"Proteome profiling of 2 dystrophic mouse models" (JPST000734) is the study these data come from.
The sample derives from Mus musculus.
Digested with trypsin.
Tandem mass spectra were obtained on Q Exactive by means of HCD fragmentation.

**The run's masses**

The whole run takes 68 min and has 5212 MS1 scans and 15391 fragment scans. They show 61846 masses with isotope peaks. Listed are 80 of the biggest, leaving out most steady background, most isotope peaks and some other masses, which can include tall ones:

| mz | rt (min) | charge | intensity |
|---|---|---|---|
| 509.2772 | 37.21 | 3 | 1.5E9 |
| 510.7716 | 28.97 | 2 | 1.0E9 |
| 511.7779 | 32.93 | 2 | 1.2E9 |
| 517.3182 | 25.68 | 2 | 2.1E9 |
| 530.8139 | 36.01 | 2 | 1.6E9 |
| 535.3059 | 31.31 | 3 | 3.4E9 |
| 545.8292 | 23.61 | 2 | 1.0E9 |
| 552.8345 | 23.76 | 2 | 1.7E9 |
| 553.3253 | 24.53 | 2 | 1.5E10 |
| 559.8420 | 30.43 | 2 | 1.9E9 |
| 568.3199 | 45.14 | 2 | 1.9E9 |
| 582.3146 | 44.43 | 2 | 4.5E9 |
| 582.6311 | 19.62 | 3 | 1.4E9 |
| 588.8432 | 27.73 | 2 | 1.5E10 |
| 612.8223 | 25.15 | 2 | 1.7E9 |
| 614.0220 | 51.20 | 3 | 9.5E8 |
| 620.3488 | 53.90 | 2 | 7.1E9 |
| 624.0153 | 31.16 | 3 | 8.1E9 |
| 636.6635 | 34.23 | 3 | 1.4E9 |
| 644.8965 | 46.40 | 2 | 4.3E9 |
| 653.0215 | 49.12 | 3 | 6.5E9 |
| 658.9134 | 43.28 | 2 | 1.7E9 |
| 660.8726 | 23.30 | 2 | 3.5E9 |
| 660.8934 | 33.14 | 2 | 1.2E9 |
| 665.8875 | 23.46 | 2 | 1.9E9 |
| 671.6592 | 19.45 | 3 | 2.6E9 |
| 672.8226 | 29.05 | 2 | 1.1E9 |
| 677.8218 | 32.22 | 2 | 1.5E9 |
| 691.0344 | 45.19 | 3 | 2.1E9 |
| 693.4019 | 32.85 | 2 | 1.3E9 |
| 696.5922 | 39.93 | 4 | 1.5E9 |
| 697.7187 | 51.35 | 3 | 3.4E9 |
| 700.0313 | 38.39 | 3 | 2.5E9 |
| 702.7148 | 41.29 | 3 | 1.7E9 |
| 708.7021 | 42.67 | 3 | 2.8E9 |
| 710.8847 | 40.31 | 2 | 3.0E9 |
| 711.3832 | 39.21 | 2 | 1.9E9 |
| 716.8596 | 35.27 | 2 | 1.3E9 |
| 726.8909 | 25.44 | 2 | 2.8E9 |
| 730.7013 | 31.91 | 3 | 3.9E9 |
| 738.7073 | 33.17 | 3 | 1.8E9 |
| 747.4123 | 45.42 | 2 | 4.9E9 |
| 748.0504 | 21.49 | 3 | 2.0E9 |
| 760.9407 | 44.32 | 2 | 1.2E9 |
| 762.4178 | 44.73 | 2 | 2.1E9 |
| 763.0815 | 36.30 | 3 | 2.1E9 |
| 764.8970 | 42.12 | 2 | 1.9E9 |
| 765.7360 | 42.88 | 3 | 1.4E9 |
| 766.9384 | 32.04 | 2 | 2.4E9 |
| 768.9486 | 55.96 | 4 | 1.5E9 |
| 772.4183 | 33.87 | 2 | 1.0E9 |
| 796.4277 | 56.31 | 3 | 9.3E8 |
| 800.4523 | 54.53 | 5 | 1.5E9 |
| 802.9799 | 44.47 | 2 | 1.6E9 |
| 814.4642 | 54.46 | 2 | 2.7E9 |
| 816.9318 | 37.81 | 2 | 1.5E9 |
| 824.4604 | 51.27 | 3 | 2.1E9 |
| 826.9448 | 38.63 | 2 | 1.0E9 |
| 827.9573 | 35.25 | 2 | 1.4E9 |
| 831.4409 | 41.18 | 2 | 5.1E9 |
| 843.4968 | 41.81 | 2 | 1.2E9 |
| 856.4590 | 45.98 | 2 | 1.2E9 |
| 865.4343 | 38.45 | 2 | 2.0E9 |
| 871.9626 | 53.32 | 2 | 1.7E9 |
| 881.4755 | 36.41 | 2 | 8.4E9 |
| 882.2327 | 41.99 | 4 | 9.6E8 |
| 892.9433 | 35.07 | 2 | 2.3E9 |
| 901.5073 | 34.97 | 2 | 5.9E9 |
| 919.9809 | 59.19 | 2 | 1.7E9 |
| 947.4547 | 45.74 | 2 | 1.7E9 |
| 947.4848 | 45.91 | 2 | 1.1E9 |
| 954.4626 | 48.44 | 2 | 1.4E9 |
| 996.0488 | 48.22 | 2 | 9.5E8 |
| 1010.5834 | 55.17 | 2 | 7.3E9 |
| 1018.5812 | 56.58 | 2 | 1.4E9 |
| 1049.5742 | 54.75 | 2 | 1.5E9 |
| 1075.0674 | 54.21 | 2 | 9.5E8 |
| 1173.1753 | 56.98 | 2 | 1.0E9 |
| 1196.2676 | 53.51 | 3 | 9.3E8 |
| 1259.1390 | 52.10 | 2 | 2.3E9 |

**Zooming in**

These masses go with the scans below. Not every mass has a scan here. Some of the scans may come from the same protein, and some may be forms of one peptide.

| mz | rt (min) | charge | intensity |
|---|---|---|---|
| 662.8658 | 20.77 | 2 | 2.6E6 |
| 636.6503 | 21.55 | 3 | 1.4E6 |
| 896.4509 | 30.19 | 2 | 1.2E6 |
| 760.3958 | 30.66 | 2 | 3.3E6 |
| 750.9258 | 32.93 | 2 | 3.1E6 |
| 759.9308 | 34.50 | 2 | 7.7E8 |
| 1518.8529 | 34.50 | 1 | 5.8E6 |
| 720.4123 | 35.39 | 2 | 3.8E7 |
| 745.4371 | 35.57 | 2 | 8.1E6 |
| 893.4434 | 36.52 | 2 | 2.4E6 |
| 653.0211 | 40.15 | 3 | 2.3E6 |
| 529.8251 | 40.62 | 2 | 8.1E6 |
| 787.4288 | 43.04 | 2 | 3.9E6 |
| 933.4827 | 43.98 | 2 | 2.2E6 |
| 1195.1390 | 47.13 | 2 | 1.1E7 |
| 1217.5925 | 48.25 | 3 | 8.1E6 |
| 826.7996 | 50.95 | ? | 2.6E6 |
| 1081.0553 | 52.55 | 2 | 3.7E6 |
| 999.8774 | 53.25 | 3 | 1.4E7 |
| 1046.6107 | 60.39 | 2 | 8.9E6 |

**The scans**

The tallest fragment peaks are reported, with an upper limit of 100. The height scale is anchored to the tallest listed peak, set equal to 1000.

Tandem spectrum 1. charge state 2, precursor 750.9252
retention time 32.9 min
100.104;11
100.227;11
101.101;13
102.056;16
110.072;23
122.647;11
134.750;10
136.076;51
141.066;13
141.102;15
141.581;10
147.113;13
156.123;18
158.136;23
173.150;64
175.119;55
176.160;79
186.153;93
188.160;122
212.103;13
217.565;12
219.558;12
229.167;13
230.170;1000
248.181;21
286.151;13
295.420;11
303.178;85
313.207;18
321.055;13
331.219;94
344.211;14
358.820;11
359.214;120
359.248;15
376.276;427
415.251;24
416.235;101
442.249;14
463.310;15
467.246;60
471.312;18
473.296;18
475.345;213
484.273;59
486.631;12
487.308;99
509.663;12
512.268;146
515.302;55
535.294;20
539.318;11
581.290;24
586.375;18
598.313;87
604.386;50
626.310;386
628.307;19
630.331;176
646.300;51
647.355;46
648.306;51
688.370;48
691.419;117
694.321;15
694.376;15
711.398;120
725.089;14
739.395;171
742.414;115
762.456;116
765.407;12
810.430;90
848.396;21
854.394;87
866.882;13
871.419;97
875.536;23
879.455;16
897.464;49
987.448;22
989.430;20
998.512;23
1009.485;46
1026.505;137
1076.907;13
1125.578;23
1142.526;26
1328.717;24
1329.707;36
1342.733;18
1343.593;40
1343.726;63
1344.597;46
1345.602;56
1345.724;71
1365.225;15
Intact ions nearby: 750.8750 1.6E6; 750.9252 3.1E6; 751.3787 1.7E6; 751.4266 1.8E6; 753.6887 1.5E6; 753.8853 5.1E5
Leading candidate: [+229.1629]-D[-18.0106]ANNLASEVK[+229.1629]
Confidence: 0.45
Source protein: Nebulin (Neb, A0A571BF58), if the peptide is right
Labelled peaks: {"imm. E": 102.056, "whole tag": 230.170, "y1-NH3": 359.248, "y1": 376.276, "y2": 475.345, "a3": 484.273, "b3": 512.268, "y3-H2O": 586.375, "a4": 598.313, "y3": 604.386, "b4": 626.310, "y4": 691.419, "a5": 711.398, "b5": 739.395, "prec-NH3++": 742.414, "y5": 762.456, "b6": 810.430, "y6": 875.536, "b7-H2O": 879.455, "b7": 897.464, "a8": 998.512, "b8-NH3": 1009.485, "b8": 1026.505, "b9": 1125.578}

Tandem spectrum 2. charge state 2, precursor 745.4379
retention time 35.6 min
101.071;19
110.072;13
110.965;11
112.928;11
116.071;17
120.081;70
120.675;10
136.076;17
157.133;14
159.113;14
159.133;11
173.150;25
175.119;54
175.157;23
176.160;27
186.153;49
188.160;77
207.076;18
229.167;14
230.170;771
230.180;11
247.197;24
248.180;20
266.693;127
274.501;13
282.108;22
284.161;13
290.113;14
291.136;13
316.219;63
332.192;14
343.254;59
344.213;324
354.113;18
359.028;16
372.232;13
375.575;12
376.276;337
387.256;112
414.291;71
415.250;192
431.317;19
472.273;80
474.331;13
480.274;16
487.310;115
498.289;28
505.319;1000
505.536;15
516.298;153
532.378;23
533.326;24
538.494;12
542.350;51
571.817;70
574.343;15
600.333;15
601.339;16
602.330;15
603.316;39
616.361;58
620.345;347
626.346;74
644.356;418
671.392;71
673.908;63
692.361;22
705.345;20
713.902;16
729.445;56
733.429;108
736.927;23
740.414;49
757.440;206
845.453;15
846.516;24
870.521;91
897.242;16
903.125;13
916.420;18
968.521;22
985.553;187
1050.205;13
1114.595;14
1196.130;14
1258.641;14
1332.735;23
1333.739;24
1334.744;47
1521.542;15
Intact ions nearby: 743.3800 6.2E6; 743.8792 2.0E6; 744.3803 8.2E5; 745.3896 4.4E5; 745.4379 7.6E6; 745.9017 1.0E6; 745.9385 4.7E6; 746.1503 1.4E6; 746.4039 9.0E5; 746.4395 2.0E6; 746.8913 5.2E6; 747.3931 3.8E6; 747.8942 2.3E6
Leading candidate: [+229.1629]-NATQILN[+0.9840]EK[+229.1629]
Confidence: 0.99
Source protein: Nebulin (Neb, A0A571BF58)
Labelled peaks: {"imm. Q": 101.071, "whole tag": 230.170, "a1": 316.219, "b1": 344.213, "y1": 376.276, "a2": 387.256, "b2": 415.250, "y2-H2O": 487.310, "b3-H2O": 498.289, "y2": 505.319, "b3": 516.298, "y3-H2O": 602.330, "y3-NH3": 603.316, "a4": 616.361, "y3": 620.345, "b4-H2O": 626.346, "b4": 644.356, "a5": 729.445, "y4": 733.429, "prec-NH3++": 736.927, "b5-NH3": 740.414, "b5": 757.440, "y5": 846.516, "b6": 870.521, "b7-NH3": 968.521, "b7": 985.553, "b8": 1114.595}

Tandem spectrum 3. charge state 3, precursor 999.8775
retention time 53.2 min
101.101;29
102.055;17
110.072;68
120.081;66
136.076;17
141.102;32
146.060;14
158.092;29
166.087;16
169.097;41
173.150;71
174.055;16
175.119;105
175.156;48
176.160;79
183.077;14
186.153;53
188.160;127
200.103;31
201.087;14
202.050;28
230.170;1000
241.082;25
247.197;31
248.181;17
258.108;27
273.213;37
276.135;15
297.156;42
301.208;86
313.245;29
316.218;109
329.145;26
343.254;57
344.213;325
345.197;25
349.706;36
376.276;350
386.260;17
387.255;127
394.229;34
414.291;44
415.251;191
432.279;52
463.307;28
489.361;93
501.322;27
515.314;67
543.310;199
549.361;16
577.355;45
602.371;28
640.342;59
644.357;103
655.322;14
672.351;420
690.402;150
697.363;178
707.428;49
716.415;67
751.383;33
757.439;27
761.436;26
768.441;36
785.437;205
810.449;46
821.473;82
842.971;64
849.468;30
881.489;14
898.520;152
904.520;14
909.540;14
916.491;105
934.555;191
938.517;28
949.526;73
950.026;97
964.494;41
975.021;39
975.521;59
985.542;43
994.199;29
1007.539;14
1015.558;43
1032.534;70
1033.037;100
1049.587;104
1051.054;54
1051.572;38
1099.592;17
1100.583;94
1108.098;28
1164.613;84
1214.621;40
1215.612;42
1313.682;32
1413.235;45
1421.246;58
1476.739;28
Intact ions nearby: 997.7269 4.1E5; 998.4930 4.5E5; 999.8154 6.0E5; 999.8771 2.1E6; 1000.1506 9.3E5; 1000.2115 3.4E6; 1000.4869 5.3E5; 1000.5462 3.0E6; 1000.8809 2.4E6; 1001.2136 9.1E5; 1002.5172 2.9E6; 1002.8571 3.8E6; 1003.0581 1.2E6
Leading candidate: [+229.1629]-NAQEILSDNVYK[+229.1629]DDLNW[+31.9898]LK[+229.1629]
Confidence: 0.90
Source protein: Nebulin (Neb, A0A571BF58)
Labelled peaks: {"imm. E": 102.055, "imm. Y": 136.076, "internal-AQ": 200.103, "whole tag": 230.170, "internal-QE": 258.108, "a1": 316.218, "internal-AQE": 329.145, "b1": 344.213, "y1": 376.276, "a2": 387.255, "b2": 415.251, "y2": 489.361, "a3": 515.314, "b3": 543.310, "a4": 644.357, "b4-NH3": 655.322, "b4": 672.351, "y3-NH3": 690.402, "y3": 707.428, "internal-YK[+229.1629]DD": 751.383, "a5": 757.439, "y8++": 761.436, "b5": 785.437, "y4": 821.473, "y9++": 842.971, "b6-NH3": 881.489, "b6": 898.520, "y5": 934.555, "y11++": 949.526, "y11++ isotope": 950.026, "b13++": 975.021, "b13++ isotope": 975.521, "b7": 985.542, "prec-NH3+++": 994.199, "b14++": 1032.534, "b14++ isotope": 1033.037, "y6": 1049.587, "b8": 1100.583, "y7": 1164.613, "b9": 1214.621, "b10": 1313.682, "b11": 1476.739}

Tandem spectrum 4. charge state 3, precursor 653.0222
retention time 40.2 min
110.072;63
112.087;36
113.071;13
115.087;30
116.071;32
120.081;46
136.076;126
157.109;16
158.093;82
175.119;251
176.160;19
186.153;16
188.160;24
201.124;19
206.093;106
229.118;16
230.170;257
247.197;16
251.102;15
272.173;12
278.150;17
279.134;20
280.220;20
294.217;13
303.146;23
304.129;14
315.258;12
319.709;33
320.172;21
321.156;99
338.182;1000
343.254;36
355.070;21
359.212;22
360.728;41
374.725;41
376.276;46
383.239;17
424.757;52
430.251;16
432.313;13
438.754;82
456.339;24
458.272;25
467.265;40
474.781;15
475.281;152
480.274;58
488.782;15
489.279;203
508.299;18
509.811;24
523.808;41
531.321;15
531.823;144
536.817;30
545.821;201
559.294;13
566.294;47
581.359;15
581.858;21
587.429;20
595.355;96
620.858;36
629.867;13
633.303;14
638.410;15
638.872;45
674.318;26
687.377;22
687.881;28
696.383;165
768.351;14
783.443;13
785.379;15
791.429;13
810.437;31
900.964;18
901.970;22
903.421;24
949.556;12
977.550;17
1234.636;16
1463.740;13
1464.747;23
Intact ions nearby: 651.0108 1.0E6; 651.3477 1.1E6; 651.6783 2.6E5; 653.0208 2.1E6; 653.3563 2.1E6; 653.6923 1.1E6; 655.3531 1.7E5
Leading candidate: [+229.1629]-K[+229.1629]C[+57.0215]Q[+0.9840]TLVSDIDYR
Confidence: 0.99
Source protein: Nebulin (Neb, A0A571BF58)
Labelled peaks: {"imm. R-NH3": 112.087, "imm. Y": 136.076, "y1-H2O": 157.109, "y1-NH3": 158.093, "y1": 175.119, "internal-DI-CO": 201.124, "internal-DI": 229.118, "whole tag": 230.170, "b1++": 294.217, "y2-H2O": 320.172, "y2-NH3": 321.156, "y2": 338.182, "b3++": 438.754, "b4-H2O++": 480.274, "b4++": 489.279, "b5-H2O++": 536.817, "b5++": 545.821, "y4": 566.294, "b1": 587.429, "b6++": 595.355, "b7-H2O++": 629.867, "b7++": 638.872, "b8-H2O++": 687.377, "b8-H2O++ isotope": 687.881, "b8++": 696.383, "y6": 768.351, "b10++": 810.437, "a4": 949.556, "b4": 977.550}

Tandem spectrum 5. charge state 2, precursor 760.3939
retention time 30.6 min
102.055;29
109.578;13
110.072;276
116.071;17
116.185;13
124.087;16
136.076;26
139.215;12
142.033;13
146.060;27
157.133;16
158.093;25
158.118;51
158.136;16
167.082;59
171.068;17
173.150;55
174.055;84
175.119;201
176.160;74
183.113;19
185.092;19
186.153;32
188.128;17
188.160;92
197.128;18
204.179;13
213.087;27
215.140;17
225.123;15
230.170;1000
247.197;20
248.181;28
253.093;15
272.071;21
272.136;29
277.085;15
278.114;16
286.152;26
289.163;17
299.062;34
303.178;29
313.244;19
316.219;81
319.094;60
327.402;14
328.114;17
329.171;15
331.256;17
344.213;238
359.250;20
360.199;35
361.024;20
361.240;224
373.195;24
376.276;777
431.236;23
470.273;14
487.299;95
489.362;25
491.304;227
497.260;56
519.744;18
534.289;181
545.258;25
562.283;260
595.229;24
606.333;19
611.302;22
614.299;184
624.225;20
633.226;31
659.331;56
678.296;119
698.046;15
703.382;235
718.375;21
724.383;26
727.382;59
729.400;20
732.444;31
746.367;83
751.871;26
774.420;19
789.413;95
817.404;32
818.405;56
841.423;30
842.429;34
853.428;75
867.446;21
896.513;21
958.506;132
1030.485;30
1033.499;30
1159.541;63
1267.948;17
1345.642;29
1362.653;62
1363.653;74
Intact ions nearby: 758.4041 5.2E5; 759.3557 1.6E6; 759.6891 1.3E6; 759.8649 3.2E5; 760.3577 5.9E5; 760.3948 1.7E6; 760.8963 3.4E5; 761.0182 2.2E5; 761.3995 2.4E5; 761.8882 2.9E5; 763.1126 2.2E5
Leading candidate: [+229.1629]-NW[+31.9898]PSAPDDK[+229.1629]
Confidence: 0.90
Source protein: PDZ and LIM domain protein 4 (Pdlim4, P70271)
Labelled peaks: {"whole tag": 230.170, "a1": 316.219, "internal-PDD": 328.114, "b1": 344.213, "y1-NH3": 359.250, "y1": 376.276, "y2": 491.304, "a2": 534.289, "b2-NH3": 545.258, "b2": 562.283, "y3": 606.333, "b3": 659.331, "y4": 703.382, "a4": 718.375, "b4": 746.367, "y5": 774.420, "a5": 789.413, "b5": 817.404, "y7": 958.506, "y8-NH3": 1159.541}

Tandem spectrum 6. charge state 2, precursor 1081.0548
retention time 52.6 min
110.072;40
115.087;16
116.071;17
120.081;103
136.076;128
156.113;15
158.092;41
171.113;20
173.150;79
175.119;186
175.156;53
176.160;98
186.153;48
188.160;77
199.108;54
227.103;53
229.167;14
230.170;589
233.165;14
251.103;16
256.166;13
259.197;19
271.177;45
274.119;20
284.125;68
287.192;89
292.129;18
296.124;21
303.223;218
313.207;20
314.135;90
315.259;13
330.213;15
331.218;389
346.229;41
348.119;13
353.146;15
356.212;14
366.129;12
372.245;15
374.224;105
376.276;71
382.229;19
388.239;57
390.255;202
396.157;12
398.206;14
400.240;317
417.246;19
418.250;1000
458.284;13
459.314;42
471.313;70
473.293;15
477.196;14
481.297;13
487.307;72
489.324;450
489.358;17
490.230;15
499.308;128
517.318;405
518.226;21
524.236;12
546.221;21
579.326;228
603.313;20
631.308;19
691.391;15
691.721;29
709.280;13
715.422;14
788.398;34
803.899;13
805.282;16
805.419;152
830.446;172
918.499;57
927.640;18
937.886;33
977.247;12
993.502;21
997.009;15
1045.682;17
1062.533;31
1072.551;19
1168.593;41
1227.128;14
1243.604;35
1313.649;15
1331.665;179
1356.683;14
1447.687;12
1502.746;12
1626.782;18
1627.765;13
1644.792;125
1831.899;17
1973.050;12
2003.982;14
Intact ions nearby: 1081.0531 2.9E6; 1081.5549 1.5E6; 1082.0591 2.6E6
Leading candidate: [+229.1629]-TSVPTDYSYLPEGSFIR
Confidence: 0.99
Source protein: Focadhesin (Focad, A2AKG8)
Labelled peaks: {"imm. F": 120.081, "imm. Y": 136.076, "y1-NH3": 158.092, "internal-PT-CO": 171.113, "y1": 175.119, "internal-PT": 199.108, "internal-PE": 227.103, "whole tag": 230.170, "internal-YS": 251.103, "y2-NH3": 271.177, "internal-GSF-H2O": 274.119, "internal-PEG": 284.125, "internal-GSF": 292.129, "internal-PTD-H2O": 296.124, "a1": 303.223, "internal-PTD": 314.135, "b1": 331.218, "internal-DYS-H2O": 348.119, "internal-DYS": 366.129, "a2": 390.255, "b2-H2O": 400.240, "b2": 418.250, "internal-PTDY": 477.196, "a3": 489.324, "b3-H2O": 499.308, "b3": 517.318, "internal-PEGSF": 518.226, "y5": 579.326, "internal-PEGSFI": 631.308, "b5": 715.422, "y7-NH3": 788.398, "y7": 805.419, "b6": 830.446, "y8": 918.499, "b7": 993.502, "b8-H2O": 1062.533, "prec-NH3++": 1072.551, "y10": 1168.593, "b9": 1243.604, "y11-H2O": 1313.649, "y11": 1331.665, "b10": 1356.683, "y14-H2O": 1626.782, "y14-NH3": 1627.765, "y14": 1644.792}

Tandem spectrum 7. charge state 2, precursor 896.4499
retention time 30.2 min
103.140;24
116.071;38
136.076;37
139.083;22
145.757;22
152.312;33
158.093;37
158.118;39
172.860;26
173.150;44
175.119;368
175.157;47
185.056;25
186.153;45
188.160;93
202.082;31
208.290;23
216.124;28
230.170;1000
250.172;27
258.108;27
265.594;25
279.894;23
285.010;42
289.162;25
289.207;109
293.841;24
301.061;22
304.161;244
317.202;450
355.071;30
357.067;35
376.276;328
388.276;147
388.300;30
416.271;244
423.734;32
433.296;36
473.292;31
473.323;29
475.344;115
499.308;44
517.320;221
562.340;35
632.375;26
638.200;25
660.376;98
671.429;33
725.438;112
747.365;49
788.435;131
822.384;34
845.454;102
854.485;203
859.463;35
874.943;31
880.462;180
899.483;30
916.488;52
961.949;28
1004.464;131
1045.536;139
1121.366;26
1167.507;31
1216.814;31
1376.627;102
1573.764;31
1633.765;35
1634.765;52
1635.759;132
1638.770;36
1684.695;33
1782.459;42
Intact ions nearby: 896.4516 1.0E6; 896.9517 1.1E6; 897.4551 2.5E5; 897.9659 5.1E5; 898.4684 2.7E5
Leading candidate: [+229.1629]-SVTE[+14.0157]QGAELSNEER
Confidence: 0.90
Source protein: 14-3-3 protein zeta/delta (Ywhaz, P63101)
Labelled peaks: {"y1-NH3": 158.093, "y1": 175.119, "internal-SN": 202.082, "whole tag": 230.170, "internal-GAE": 258.108, "a1": 289.207, "y2": 304.161, "b1": 317.202, "a2": 388.276, "b2": 416.271, "b3-H2O": 499.308, "b3": 517.320, "b4": 660.376, "y6": 747.365, "b5": 788.435, "b6": 845.454, "b7": 916.488, "y9": 1004.464, "b8": 1045.536, "y12": 1376.627}

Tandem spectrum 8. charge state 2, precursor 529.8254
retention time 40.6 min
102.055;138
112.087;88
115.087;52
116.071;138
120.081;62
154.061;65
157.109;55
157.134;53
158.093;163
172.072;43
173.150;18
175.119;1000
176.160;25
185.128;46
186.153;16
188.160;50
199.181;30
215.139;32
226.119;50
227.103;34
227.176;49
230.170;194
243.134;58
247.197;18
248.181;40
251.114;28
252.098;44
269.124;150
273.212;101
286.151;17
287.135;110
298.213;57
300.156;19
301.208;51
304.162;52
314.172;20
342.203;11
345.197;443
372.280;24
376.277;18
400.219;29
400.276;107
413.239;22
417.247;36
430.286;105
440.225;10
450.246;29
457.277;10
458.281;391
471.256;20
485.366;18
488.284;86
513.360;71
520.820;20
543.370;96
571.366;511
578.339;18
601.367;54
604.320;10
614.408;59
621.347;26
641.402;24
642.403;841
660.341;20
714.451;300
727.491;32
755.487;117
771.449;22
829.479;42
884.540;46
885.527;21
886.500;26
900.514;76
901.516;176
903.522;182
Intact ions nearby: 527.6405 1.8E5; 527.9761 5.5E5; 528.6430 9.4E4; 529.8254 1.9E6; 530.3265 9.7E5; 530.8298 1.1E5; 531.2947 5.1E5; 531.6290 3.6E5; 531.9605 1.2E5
Leading candidate: [+229.1629]-DLIAIER
Confidence: 0.50
Close rivals: [+229.1629]-DILALER 0.50
Source protein: Peptide-N(4)-(N-acetyl-beta-glucosaminyl)asparagine amidase (Ngly1, Q9JI78) (or a close relative)
Labelled peaks (first sequence): {"imm. E": 102.055, "imm. R-NH3": 112.087, "y1-H2O": 157.109, "internal-IA-CO": 157.134, "y1-NH3": 158.093, "y1": 175.119, "internal-IA": 185.128, "internal-LI-CO": 199.181, "internal-IE-CO": 215.139, "internal-LI": 227.176, "whole tag": 230.170, "internal-IE": 243.134, "y2-H2O": 286.151, "y2-NH3": 287.135, "internal-LIA": 298.213, "y2": 304.162, "internal-AIE": 314.172, "b1": 345.197, "y3-NH3": 400.219, "y3": 417.247, "a2": 430.286, "b2": 458.281, "y4-NH3": 471.256, "y4": 488.284, "prec-H2O++": 520.820, "a3": 543.370, "b3": 571.366, "y5": 601.367, "a4": 614.408, "b4": 642.403, "y6": 714.451, "a5": 727.491, "b5": 755.487}

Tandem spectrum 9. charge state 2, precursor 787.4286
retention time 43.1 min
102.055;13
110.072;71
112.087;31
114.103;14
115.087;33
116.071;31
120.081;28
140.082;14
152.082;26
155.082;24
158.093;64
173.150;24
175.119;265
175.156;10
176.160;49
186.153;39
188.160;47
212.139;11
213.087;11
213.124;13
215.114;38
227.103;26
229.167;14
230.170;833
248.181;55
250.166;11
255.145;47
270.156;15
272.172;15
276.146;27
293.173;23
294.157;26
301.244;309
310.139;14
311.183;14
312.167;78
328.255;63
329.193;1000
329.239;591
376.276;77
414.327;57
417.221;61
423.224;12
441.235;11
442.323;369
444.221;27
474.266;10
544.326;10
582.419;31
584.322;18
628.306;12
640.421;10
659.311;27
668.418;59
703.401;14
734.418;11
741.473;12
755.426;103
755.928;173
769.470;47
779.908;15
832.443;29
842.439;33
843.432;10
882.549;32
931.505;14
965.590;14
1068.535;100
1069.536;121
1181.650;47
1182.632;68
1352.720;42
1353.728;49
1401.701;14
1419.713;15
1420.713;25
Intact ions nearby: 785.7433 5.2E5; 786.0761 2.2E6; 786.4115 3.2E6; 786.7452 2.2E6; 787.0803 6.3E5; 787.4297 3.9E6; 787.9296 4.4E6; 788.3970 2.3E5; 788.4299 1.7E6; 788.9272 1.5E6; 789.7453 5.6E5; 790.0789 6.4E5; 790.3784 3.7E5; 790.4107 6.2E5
Leading candidate: [+229.1629]-VLPETLM[+15.9949]TDGPR
Confidence: 0.99
Source protein: T-complex protein 11-like protein 2 (Tcp11l2, Q8K1H7)
Labelled peaks: {"imm. E": 102.055, "imm. R-NH3": 112.087, "internal-GP": 155.082, "y1-NH3": 158.093, "y1": 175.119, "internal-PE": 227.103, "whole tag": 230.170, "y2-NH3": 255.145, "y2": 272.172, "a1": 301.244, "y3-H2O": 311.183, "y3-NH3": 312.167, "y3": 329.193, "b1": 329.239, "a2": 414.327, "internal-LPET": 441.235, "b2": 442.323, "y4": 444.221, "y6-CH4SO": 628.306, "a4": 640.421, "b4": 668.418, "a5": 741.473, "prec-CH4SO++": 755.426, "prec-CH4SO++ isotope": 755.928, "b5": 769.470, "y8-CH4SO": 842.439, "b6": 882.549, "b7-CH4SO": 965.590, "y10-CH4SO": 1068.535, "y10-CH4SO isotope": 1069.536}

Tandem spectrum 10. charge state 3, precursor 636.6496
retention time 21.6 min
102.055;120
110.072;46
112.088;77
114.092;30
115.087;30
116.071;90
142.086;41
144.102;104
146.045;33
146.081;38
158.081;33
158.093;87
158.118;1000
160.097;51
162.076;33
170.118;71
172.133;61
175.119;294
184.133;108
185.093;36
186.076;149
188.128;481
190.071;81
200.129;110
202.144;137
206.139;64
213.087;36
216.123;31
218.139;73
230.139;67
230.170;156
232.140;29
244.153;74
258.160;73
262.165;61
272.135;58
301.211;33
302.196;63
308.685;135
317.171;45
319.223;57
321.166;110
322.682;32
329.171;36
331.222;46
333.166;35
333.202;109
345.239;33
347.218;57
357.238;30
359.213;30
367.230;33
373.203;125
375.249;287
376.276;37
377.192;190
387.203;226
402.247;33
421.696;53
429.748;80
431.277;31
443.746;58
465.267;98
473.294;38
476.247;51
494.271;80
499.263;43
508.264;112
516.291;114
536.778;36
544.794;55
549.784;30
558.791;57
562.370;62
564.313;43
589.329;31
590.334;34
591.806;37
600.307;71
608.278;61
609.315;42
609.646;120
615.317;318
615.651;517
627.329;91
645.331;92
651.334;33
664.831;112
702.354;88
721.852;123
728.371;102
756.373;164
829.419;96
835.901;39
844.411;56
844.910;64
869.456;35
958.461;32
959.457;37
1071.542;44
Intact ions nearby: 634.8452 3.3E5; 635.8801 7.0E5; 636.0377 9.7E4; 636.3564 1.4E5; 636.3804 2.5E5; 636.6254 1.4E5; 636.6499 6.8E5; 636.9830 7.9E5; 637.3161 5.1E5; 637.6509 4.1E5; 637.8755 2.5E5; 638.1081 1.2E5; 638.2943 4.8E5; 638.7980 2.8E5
Leading candidate: [+229.1629]-EREEIETM[+15.9949]ENLNR
Confidence: 0.99
Source protein: Adenylate cyclase type 2 (Adcy2, Q80TL1)
Labelled peaks: {"imm. E": 102.055, "imm. R-NH3": 112.088, "y1-NH3": 158.093, "y1": 175.119, "whole tag": 230.170, "b2++": 258.160, "y2-NH3": 272.135, "b3++": 322.682, "a1": 331.222, "b1": 359.213, "b4++": 387.203, "y3": 402.247, "b5++": 443.746, "y4-NH3": 499.263, "b6++": 508.264, "y4": 516.291, "b7-H2O++": 549.784, "b7++": 558.791, "prec-CH4SO+++": 615.317, "prec-CH4SO+++ isotope": 615.651, "b3-NH3": 627.329, "y5": 645.331, "y6-CH4SO": 728.371, "b4-NH3": 756.373, "y7-CH4SO": 829.419, "b5-NH3": 869.456, "y8-CH4SO": 958.461, "y8-CH4SO isotope": 959.457, "y9-CH4SO": 1071.542}

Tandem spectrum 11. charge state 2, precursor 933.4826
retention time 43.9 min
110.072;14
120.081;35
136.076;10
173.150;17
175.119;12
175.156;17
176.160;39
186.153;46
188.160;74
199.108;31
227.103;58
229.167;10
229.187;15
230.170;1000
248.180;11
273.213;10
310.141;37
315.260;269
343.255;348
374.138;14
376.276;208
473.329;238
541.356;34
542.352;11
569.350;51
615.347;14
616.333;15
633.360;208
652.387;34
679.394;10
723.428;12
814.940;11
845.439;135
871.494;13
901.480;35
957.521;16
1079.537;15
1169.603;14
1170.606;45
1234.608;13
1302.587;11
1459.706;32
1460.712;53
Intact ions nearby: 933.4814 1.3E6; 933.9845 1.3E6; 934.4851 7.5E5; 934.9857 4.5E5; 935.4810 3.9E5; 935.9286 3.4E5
Leading candidate: [+229.1629]-LPEM[+15.9949]AFSPDC[+57.0215]PK[+229.1629]
Confidence: 0.99
Source protein: Ubiquitin-like modifier-activating enzyme ATG7 (Atg7, Q9D906)
Labelled peaks: {"imm. F": 120.081, "internal-PE-CO": 199.108, "internal-PE": 227.103, "whole tag": 230.170, "a1": 315.260, "b1": 343.255, "internal-PEM[+15.9949]": 374.138, "y1": 376.276, "y2": 473.329, "a3": 541.356, "b3": 569.350, "y3-H2O": 615.347, "y3-NH3": 616.333, "y3": 633.360, "b4-CH4SO": 652.387, "b5-CH4SO": 723.428, "y5": 845.439, "prec-CH4SO++": 901.480, "b7-CH4SO": 957.521, "y7": 1079.537, "b9-CH4SO": 1169.603, "y11-CH4SO": 1459.706, "y11-CH4SO isotope": 1460.712}

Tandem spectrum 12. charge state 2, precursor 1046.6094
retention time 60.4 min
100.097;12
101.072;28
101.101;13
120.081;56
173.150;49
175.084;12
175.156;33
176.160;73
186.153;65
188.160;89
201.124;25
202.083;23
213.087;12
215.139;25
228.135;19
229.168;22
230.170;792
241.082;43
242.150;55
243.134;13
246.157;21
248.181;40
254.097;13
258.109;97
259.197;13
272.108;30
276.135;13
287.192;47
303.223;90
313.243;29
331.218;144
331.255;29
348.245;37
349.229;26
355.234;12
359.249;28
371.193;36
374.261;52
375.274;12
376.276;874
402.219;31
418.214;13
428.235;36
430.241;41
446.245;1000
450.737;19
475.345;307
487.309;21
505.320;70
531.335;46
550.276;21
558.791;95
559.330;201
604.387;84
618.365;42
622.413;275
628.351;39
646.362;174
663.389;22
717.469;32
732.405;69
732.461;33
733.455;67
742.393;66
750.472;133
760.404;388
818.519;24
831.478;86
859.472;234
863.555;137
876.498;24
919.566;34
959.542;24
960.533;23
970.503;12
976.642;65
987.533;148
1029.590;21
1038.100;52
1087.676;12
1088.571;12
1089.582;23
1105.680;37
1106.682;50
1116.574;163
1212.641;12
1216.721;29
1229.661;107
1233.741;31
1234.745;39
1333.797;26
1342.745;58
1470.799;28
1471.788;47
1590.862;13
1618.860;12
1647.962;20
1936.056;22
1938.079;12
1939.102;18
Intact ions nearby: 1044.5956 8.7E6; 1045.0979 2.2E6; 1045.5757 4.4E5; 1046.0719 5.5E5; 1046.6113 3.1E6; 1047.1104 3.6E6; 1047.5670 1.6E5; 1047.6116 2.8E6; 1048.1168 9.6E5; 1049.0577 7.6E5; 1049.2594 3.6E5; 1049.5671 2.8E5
Leading candidate: [+229.1629]-TDLSNVQELLQFVK[+229.1629]
Confidence: 0.99
Source protein: Protein O-glucosyltransferase 1 (Poglut1, Q8BYB9)
Labelled peaks: {"imm. Q": 101.072, "imm. F": 120.081, "internal-LS": 201.124, "internal-SN": 202.083, "internal-EL-CO": 215.139, "internal-VQ": 228.135, "whole tag": 230.170, "internal-LQ": 242.150, "internal-EL": 243.134, "internal-QE": 258.109, "internal-QF": 276.135, "a1": 303.223, "b1": 331.218, "internal-LLQ": 355.234, "y1-NH3": 359.249, "internal-QEL": 371.193, "y1": 376.276, "b2-H2O": 428.235, "b2": 446.245, "y2": 475.345, "a3": 531.335, "b3": 559.330, "a4": 618.365, "y3": 622.413, "b4-H2O": 628.351, "b4": 646.362, "a5": 732.405, "y4-H2O": 732.461, "b5-H2O": 742.393, "y4": 750.472, "b5": 760.404, "a6": 831.478, "b6": 859.472, "y5": 863.555, "a7": 959.542, "b7-NH3": 970.503, "y6": 976.642, "b7": 987.533, "prec-NH3++": 1038.100, "y7-H2O": 1087.676, "y7": 1105.680, "y7 isotope": 1106.682, "b8": 1116.574, "b9-NH3": 1212.641, "y8-NH3": 1216.721, "b9": 1229.661, "y8": 1233.741, "y8 isotope": 1234.745, "b10": 1342.745, "b11": 1470.799}

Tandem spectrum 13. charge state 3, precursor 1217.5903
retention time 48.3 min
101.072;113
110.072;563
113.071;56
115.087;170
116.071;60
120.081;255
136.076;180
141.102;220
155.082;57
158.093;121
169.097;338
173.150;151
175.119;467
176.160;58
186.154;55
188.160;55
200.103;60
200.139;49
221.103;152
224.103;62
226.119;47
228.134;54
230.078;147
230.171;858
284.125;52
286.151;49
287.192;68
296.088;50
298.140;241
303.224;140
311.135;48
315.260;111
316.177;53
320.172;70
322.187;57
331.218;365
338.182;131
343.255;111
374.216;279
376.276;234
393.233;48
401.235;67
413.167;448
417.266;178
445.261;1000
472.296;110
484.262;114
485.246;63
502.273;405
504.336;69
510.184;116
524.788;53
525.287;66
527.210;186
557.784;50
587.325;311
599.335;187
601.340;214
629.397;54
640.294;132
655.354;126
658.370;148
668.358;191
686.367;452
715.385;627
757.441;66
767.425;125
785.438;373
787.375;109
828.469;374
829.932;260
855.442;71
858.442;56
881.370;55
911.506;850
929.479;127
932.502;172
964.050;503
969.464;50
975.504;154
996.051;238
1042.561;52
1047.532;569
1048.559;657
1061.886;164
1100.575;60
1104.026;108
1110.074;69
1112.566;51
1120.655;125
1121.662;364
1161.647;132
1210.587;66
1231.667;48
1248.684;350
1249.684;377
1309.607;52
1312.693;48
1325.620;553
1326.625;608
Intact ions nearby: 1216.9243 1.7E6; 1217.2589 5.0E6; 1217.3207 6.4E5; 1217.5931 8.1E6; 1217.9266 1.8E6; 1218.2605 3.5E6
Leading candidate: [+229.1629]-TNPGSVFDYDPAEDN[+0.9840]IQSRSLHM[+15.9949]INVQAQR as its M+2 isotope
Confidence: 0.55
Close rivals: [+229.1629]-TNPGSVFDYDPAEDNIQ[+0.9840]SRSLHM[+15.9949]INVQAQR as its M+2 isotope 0.25; [+229.1629]-TNPGSVFDYDPAEDNIQSRSLHM[+15.9949]INVQAQR as its M+3 isotope 0.10
Source protein: Nebulin (Neb, A0A571BF58)
Labelled peaks (first sequence): {"imm. Q": 101.072, "imm. H": 110.072, "imm. F": 120.081, "imm. Y": 136.076, "internal-PA-CO": 141.102, "internal-PG": 155.082, "y1-NH3": 158.093, "internal-PA": 169.097, "y1": 175.119, "internal-QA": 200.103, "internal-IN-CO": 200.139, "internal-IN": 228.134, "whole tag": 230.171, "internal-DPA": 284.125, "y2-NH3": 286.151, "internal-PAE": 298.140, "a1": 303.224, "internal-SLH-H2O": 320.172, "b1": 331.218, "internal-SLH": 338.182, "y3": 374.216, "internal-DPAE": 413.167, "a2": 417.266, "b2": 445.261, "y4-H2O": 484.262, "y4-NH3": 485.246, "y4": 502.273, "b3-NH3": 525.287, "b4": 599.335, "y5": 601.340, "a5": 658.370, "b5-H2O": 668.358, "b5": 686.367, "y6": 715.385, "a6": 757.441, "b6-H2O": 767.425, "b6": 785.438, "y7": 828.469, "y8-CH4SO": 911.506, "b7": 932.502, "y8": 975.504, "b8": 1047.532, "y9-CH4SO": 1048.559, "y9": 1112.566, "y10-CH4SO": 1161.647, "b9": 1210.587, "y11-CH4SO": 1248.684, "y11-CH4SO isotope": 1249.684, "b10": 1325.620, "b10 isotope": 1326.625}

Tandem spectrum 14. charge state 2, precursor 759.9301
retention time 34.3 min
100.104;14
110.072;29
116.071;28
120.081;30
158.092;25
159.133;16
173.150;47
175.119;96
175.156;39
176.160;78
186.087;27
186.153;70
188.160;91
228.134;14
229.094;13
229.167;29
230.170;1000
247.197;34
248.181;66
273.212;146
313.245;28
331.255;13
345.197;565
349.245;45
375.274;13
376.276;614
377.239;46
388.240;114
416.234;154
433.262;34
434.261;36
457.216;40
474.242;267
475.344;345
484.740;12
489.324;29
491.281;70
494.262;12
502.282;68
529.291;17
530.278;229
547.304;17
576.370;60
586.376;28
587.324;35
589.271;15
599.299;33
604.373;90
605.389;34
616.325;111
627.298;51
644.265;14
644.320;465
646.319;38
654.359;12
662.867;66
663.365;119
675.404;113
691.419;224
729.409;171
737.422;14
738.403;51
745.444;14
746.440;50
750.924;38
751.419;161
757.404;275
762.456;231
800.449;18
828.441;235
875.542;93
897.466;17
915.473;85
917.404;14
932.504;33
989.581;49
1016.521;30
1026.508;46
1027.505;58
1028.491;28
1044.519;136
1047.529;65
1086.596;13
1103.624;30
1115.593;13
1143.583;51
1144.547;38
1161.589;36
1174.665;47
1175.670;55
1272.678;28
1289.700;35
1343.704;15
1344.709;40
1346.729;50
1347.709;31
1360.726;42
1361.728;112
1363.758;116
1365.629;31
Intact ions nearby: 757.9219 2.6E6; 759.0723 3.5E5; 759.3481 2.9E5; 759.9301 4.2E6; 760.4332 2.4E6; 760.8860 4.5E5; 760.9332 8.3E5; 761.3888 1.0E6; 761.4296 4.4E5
Leading candidate: [+229.1629]-DANNLASEVK[+229.1629]
Confidence: 0.99
Source protein: Nebulin (Neb, A0A571BF58)
Labelled peaks: {"internal-AN-CO": 158.092, "internal-AN": 186.087, "internal-NL": 228.134, "internal-NN": 229.094, "whole tag": 230.170, "b1": 345.197, "y1": 376.276, "a2": 388.240, "b2": 416.234, "y2": 475.344, "a3": 502.282, "b3": 530.278, "y3-H2O": 586.376, "a4": 616.325, "b4-NH3": 627.298, "b4": 644.320, "y4": 691.419, "a5": 729.409, "prec-H2O++": 750.924, "prec-NH3++": 751.419, "b5": 757.404, "y5": 762.456, "a6": 800.449, "b6": 828.441, "y6": 875.542, "b7-H2O": 897.466, "b7": 915.473, "y7": 989.581, "a8": 1016.521, "b8-H2O": 1026.508, "b8-H2O isotope": 1027.505, "b8": 1044.519, "y8-NH3": 1086.596, "y8": 1103.624, "a9": 1115.593, "b9": 1143.583, "y9": 1174.665, "y9 isotope": 1175.670}

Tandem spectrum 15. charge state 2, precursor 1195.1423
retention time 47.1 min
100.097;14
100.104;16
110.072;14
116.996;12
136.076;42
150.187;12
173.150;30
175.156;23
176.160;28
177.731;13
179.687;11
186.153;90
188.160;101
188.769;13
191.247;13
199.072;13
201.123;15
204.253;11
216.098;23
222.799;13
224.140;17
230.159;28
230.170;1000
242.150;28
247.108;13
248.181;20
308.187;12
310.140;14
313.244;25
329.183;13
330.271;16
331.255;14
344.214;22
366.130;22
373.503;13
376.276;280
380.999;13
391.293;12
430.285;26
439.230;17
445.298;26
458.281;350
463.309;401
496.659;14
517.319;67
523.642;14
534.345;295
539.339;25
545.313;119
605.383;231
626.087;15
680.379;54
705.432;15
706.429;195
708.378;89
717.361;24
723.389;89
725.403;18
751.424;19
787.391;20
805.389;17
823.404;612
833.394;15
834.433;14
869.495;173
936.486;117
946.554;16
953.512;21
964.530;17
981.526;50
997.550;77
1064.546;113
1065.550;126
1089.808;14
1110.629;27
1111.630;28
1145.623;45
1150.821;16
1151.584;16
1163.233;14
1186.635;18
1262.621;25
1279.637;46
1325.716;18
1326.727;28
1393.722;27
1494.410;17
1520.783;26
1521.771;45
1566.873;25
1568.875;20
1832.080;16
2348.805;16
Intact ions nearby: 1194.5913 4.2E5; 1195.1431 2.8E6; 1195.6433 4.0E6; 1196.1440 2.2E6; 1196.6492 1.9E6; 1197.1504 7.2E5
Leading candidate: [+229.1629]-K[+100.0160]SYDLQSQLQYTAASK[+229.1629]
Confidence: 0.90
Source protein: Nebulin (Neb, A0A571BF58)
Labelled peaks: {"imm. Y": 136.076, "internal-QS": 216.098, "whole tag": 230.170, "internal-LQ": 242.150, "internal-LQS": 329.183, "internal-SYD": 366.130, "y1": 376.276, "a1": 430.285, "y2-H2O": 445.298, "b1": 458.281, "y2": 463.309, "a2": 517.319, "y3": 534.345, "b2": 545.313, "y4": 605.383, "a3": 680.379, "y5": 706.429, "b3": 708.378, "b4-H2O": 805.389, "b4": 823.404, "y6": 869.495, "b5": 936.486, "y7": 997.550, "b6": 1064.546, "b6 isotope": 1065.550, "y8": 1110.629, "y8 isotope": 1111.630, "b7": 1151.584, "b8-NH3": 1262.621, "b8": 1279.637, "y10": 1325.716, "y10 isotope": 1326.727, "b10": 1520.783, "y12": 1566.873}

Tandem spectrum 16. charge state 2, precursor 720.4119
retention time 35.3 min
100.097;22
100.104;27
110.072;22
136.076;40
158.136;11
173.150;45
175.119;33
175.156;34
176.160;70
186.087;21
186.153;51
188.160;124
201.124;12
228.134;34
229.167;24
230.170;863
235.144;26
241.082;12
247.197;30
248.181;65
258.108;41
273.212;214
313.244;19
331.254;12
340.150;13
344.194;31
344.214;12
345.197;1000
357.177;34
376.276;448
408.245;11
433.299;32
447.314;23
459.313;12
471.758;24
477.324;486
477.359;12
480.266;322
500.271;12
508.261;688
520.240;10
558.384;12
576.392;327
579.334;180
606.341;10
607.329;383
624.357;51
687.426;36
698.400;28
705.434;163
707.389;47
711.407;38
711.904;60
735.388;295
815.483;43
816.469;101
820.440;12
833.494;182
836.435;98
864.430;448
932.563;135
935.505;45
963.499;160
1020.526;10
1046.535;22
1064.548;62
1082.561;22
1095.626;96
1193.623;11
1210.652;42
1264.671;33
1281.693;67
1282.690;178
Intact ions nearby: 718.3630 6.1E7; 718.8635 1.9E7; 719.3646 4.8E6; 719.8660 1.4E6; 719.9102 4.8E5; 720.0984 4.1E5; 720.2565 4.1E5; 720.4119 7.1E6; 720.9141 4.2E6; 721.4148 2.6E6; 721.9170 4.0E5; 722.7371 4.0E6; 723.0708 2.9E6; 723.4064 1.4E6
Leading candidate: [+229.1629]-DYVQEVTK[+229.1629]
Confidence: 0.99
Source protein: Phosducin-like protein 3 (Pdcl3, Q8BVF2)
Labelled peaks: {"imm. Y": 136.076, "internal-VT": 201.124, "internal-VQ": 228.134, "whole tag": 230.170, "internal-QE": 258.108, "y4-H2O++": 344.214, "b1": 345.197, "internal-VQE": 357.177, "y1": 376.276, "y5-H2O++": 408.245, "y2-H2O": 459.313, "y2": 477.324, "a2": 480.266, "b2": 508.261, "internal-YVQE": 520.240, "y3-H2O": 558.384, "y3": 576.392, "a3": 579.334, "b3": 607.329, "y4-H2O": 687.426, "y4": 705.434, "a4": 707.389, "prec-H2O++": 711.407, "prec-NH3++": 711.904, "b4": 735.388, "y5-H2O": 815.483, "y5-NH3": 816.469, "y5": 833.494, "a5": 836.435, "b5": 864.430, "y6": 932.563, "a6": 935.505, "b6": 963.499, "b7-H2O": 1046.535, "b7": 1064.548, "y7": 1095.626}

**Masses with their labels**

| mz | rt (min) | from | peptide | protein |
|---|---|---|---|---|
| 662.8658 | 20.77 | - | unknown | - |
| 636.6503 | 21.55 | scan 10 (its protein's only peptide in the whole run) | [+229.1629]-EREEIETM[+15.9949]ENLNR | Adcy2 (rests on one peptide) |
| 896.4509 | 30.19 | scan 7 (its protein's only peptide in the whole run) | [+229.1629]-SVTE[+14.0157]QGAELSNEER | Ywhaz (rests on one peptide) |
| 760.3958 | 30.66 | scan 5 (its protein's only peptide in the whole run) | [+229.1629]-NW[+31.9898]PSAPDDK[+229.1629] | Pdlim4 (rests on one peptide) |
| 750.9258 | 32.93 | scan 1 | [+229.1629]-D[-18.0106]ANNLASEVK[+229.1629] (only a guess) | Neb, if the peptide is right |
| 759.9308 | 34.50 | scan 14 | [+229.1629]-DANNLASEVK[+229.1629] | Neb |
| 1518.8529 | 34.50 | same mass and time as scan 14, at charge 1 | [+229.1629]-DANNLASEVK[+229.1629] | Neb |
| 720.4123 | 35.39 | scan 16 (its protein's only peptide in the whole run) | [+229.1629]-DYVQEVTK[+229.1629] | Pdcl3 (rests on one peptide) |
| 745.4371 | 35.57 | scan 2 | [+229.1629]-NATQILN[+0.9840]EK[+229.1629] | Neb |
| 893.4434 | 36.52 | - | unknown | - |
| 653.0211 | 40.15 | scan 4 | [+229.1629]-K[+229.1629]C[+57.0215]Q[+0.9840]TLVSDIDYR | Neb |
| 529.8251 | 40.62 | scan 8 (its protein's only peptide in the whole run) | [+229.1629]-DLIAIER (I or L uncertain) | Ngly1 (or a close relative) (rests on one peptide) |
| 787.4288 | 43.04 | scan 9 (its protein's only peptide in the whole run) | [+229.1629]-VLPETLM[+15.9949]TDGPR | Tcp11l2 (rests on one peptide) |
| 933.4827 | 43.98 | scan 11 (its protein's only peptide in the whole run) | [+229.1629]-LPEM[+15.9949]AFSPDC[+57.0215]PK[+229.1629] | Atg7 (rests on one peptide) |
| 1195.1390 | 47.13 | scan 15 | [+229.1629]-K[+100.0160]SYDLQSQLQYTAASK[+229.1629] | Neb |
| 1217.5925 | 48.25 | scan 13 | [+229.1629]-TNPGSVFDYDPAEDN[+0.9840]IQSRSLHM[+15.9949]INVQAQR as its M+2 isotope (uncertain) | Neb |
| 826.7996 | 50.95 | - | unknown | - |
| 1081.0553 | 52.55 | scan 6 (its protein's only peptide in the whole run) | [+229.1629]-TSVPTDYSYLPEGSFIR | Focad (rests on one peptide) |
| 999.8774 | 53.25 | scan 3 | [+229.1629]-NAQEILSDNVYK[+229.1629]DDLNW[+31.9898]LK[+229.1629] | Neb |
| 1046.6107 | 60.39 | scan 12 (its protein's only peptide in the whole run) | [+229.1629]-TDLSNVQELLQFVK[+229.1629] | Poglut1 (rests on one peptide) |

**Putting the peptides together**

- Scans 2, 3, 4, 13, 14 and 15: 6 peptides of Nebulin (Neb, A0A571BF58). These scans cover residues 4795-4806, 5313-5331, 5348-5363, 6581-6590, 6760-6768 and 7355-7384 of its 7523 residues. Scan 1 may belong here too.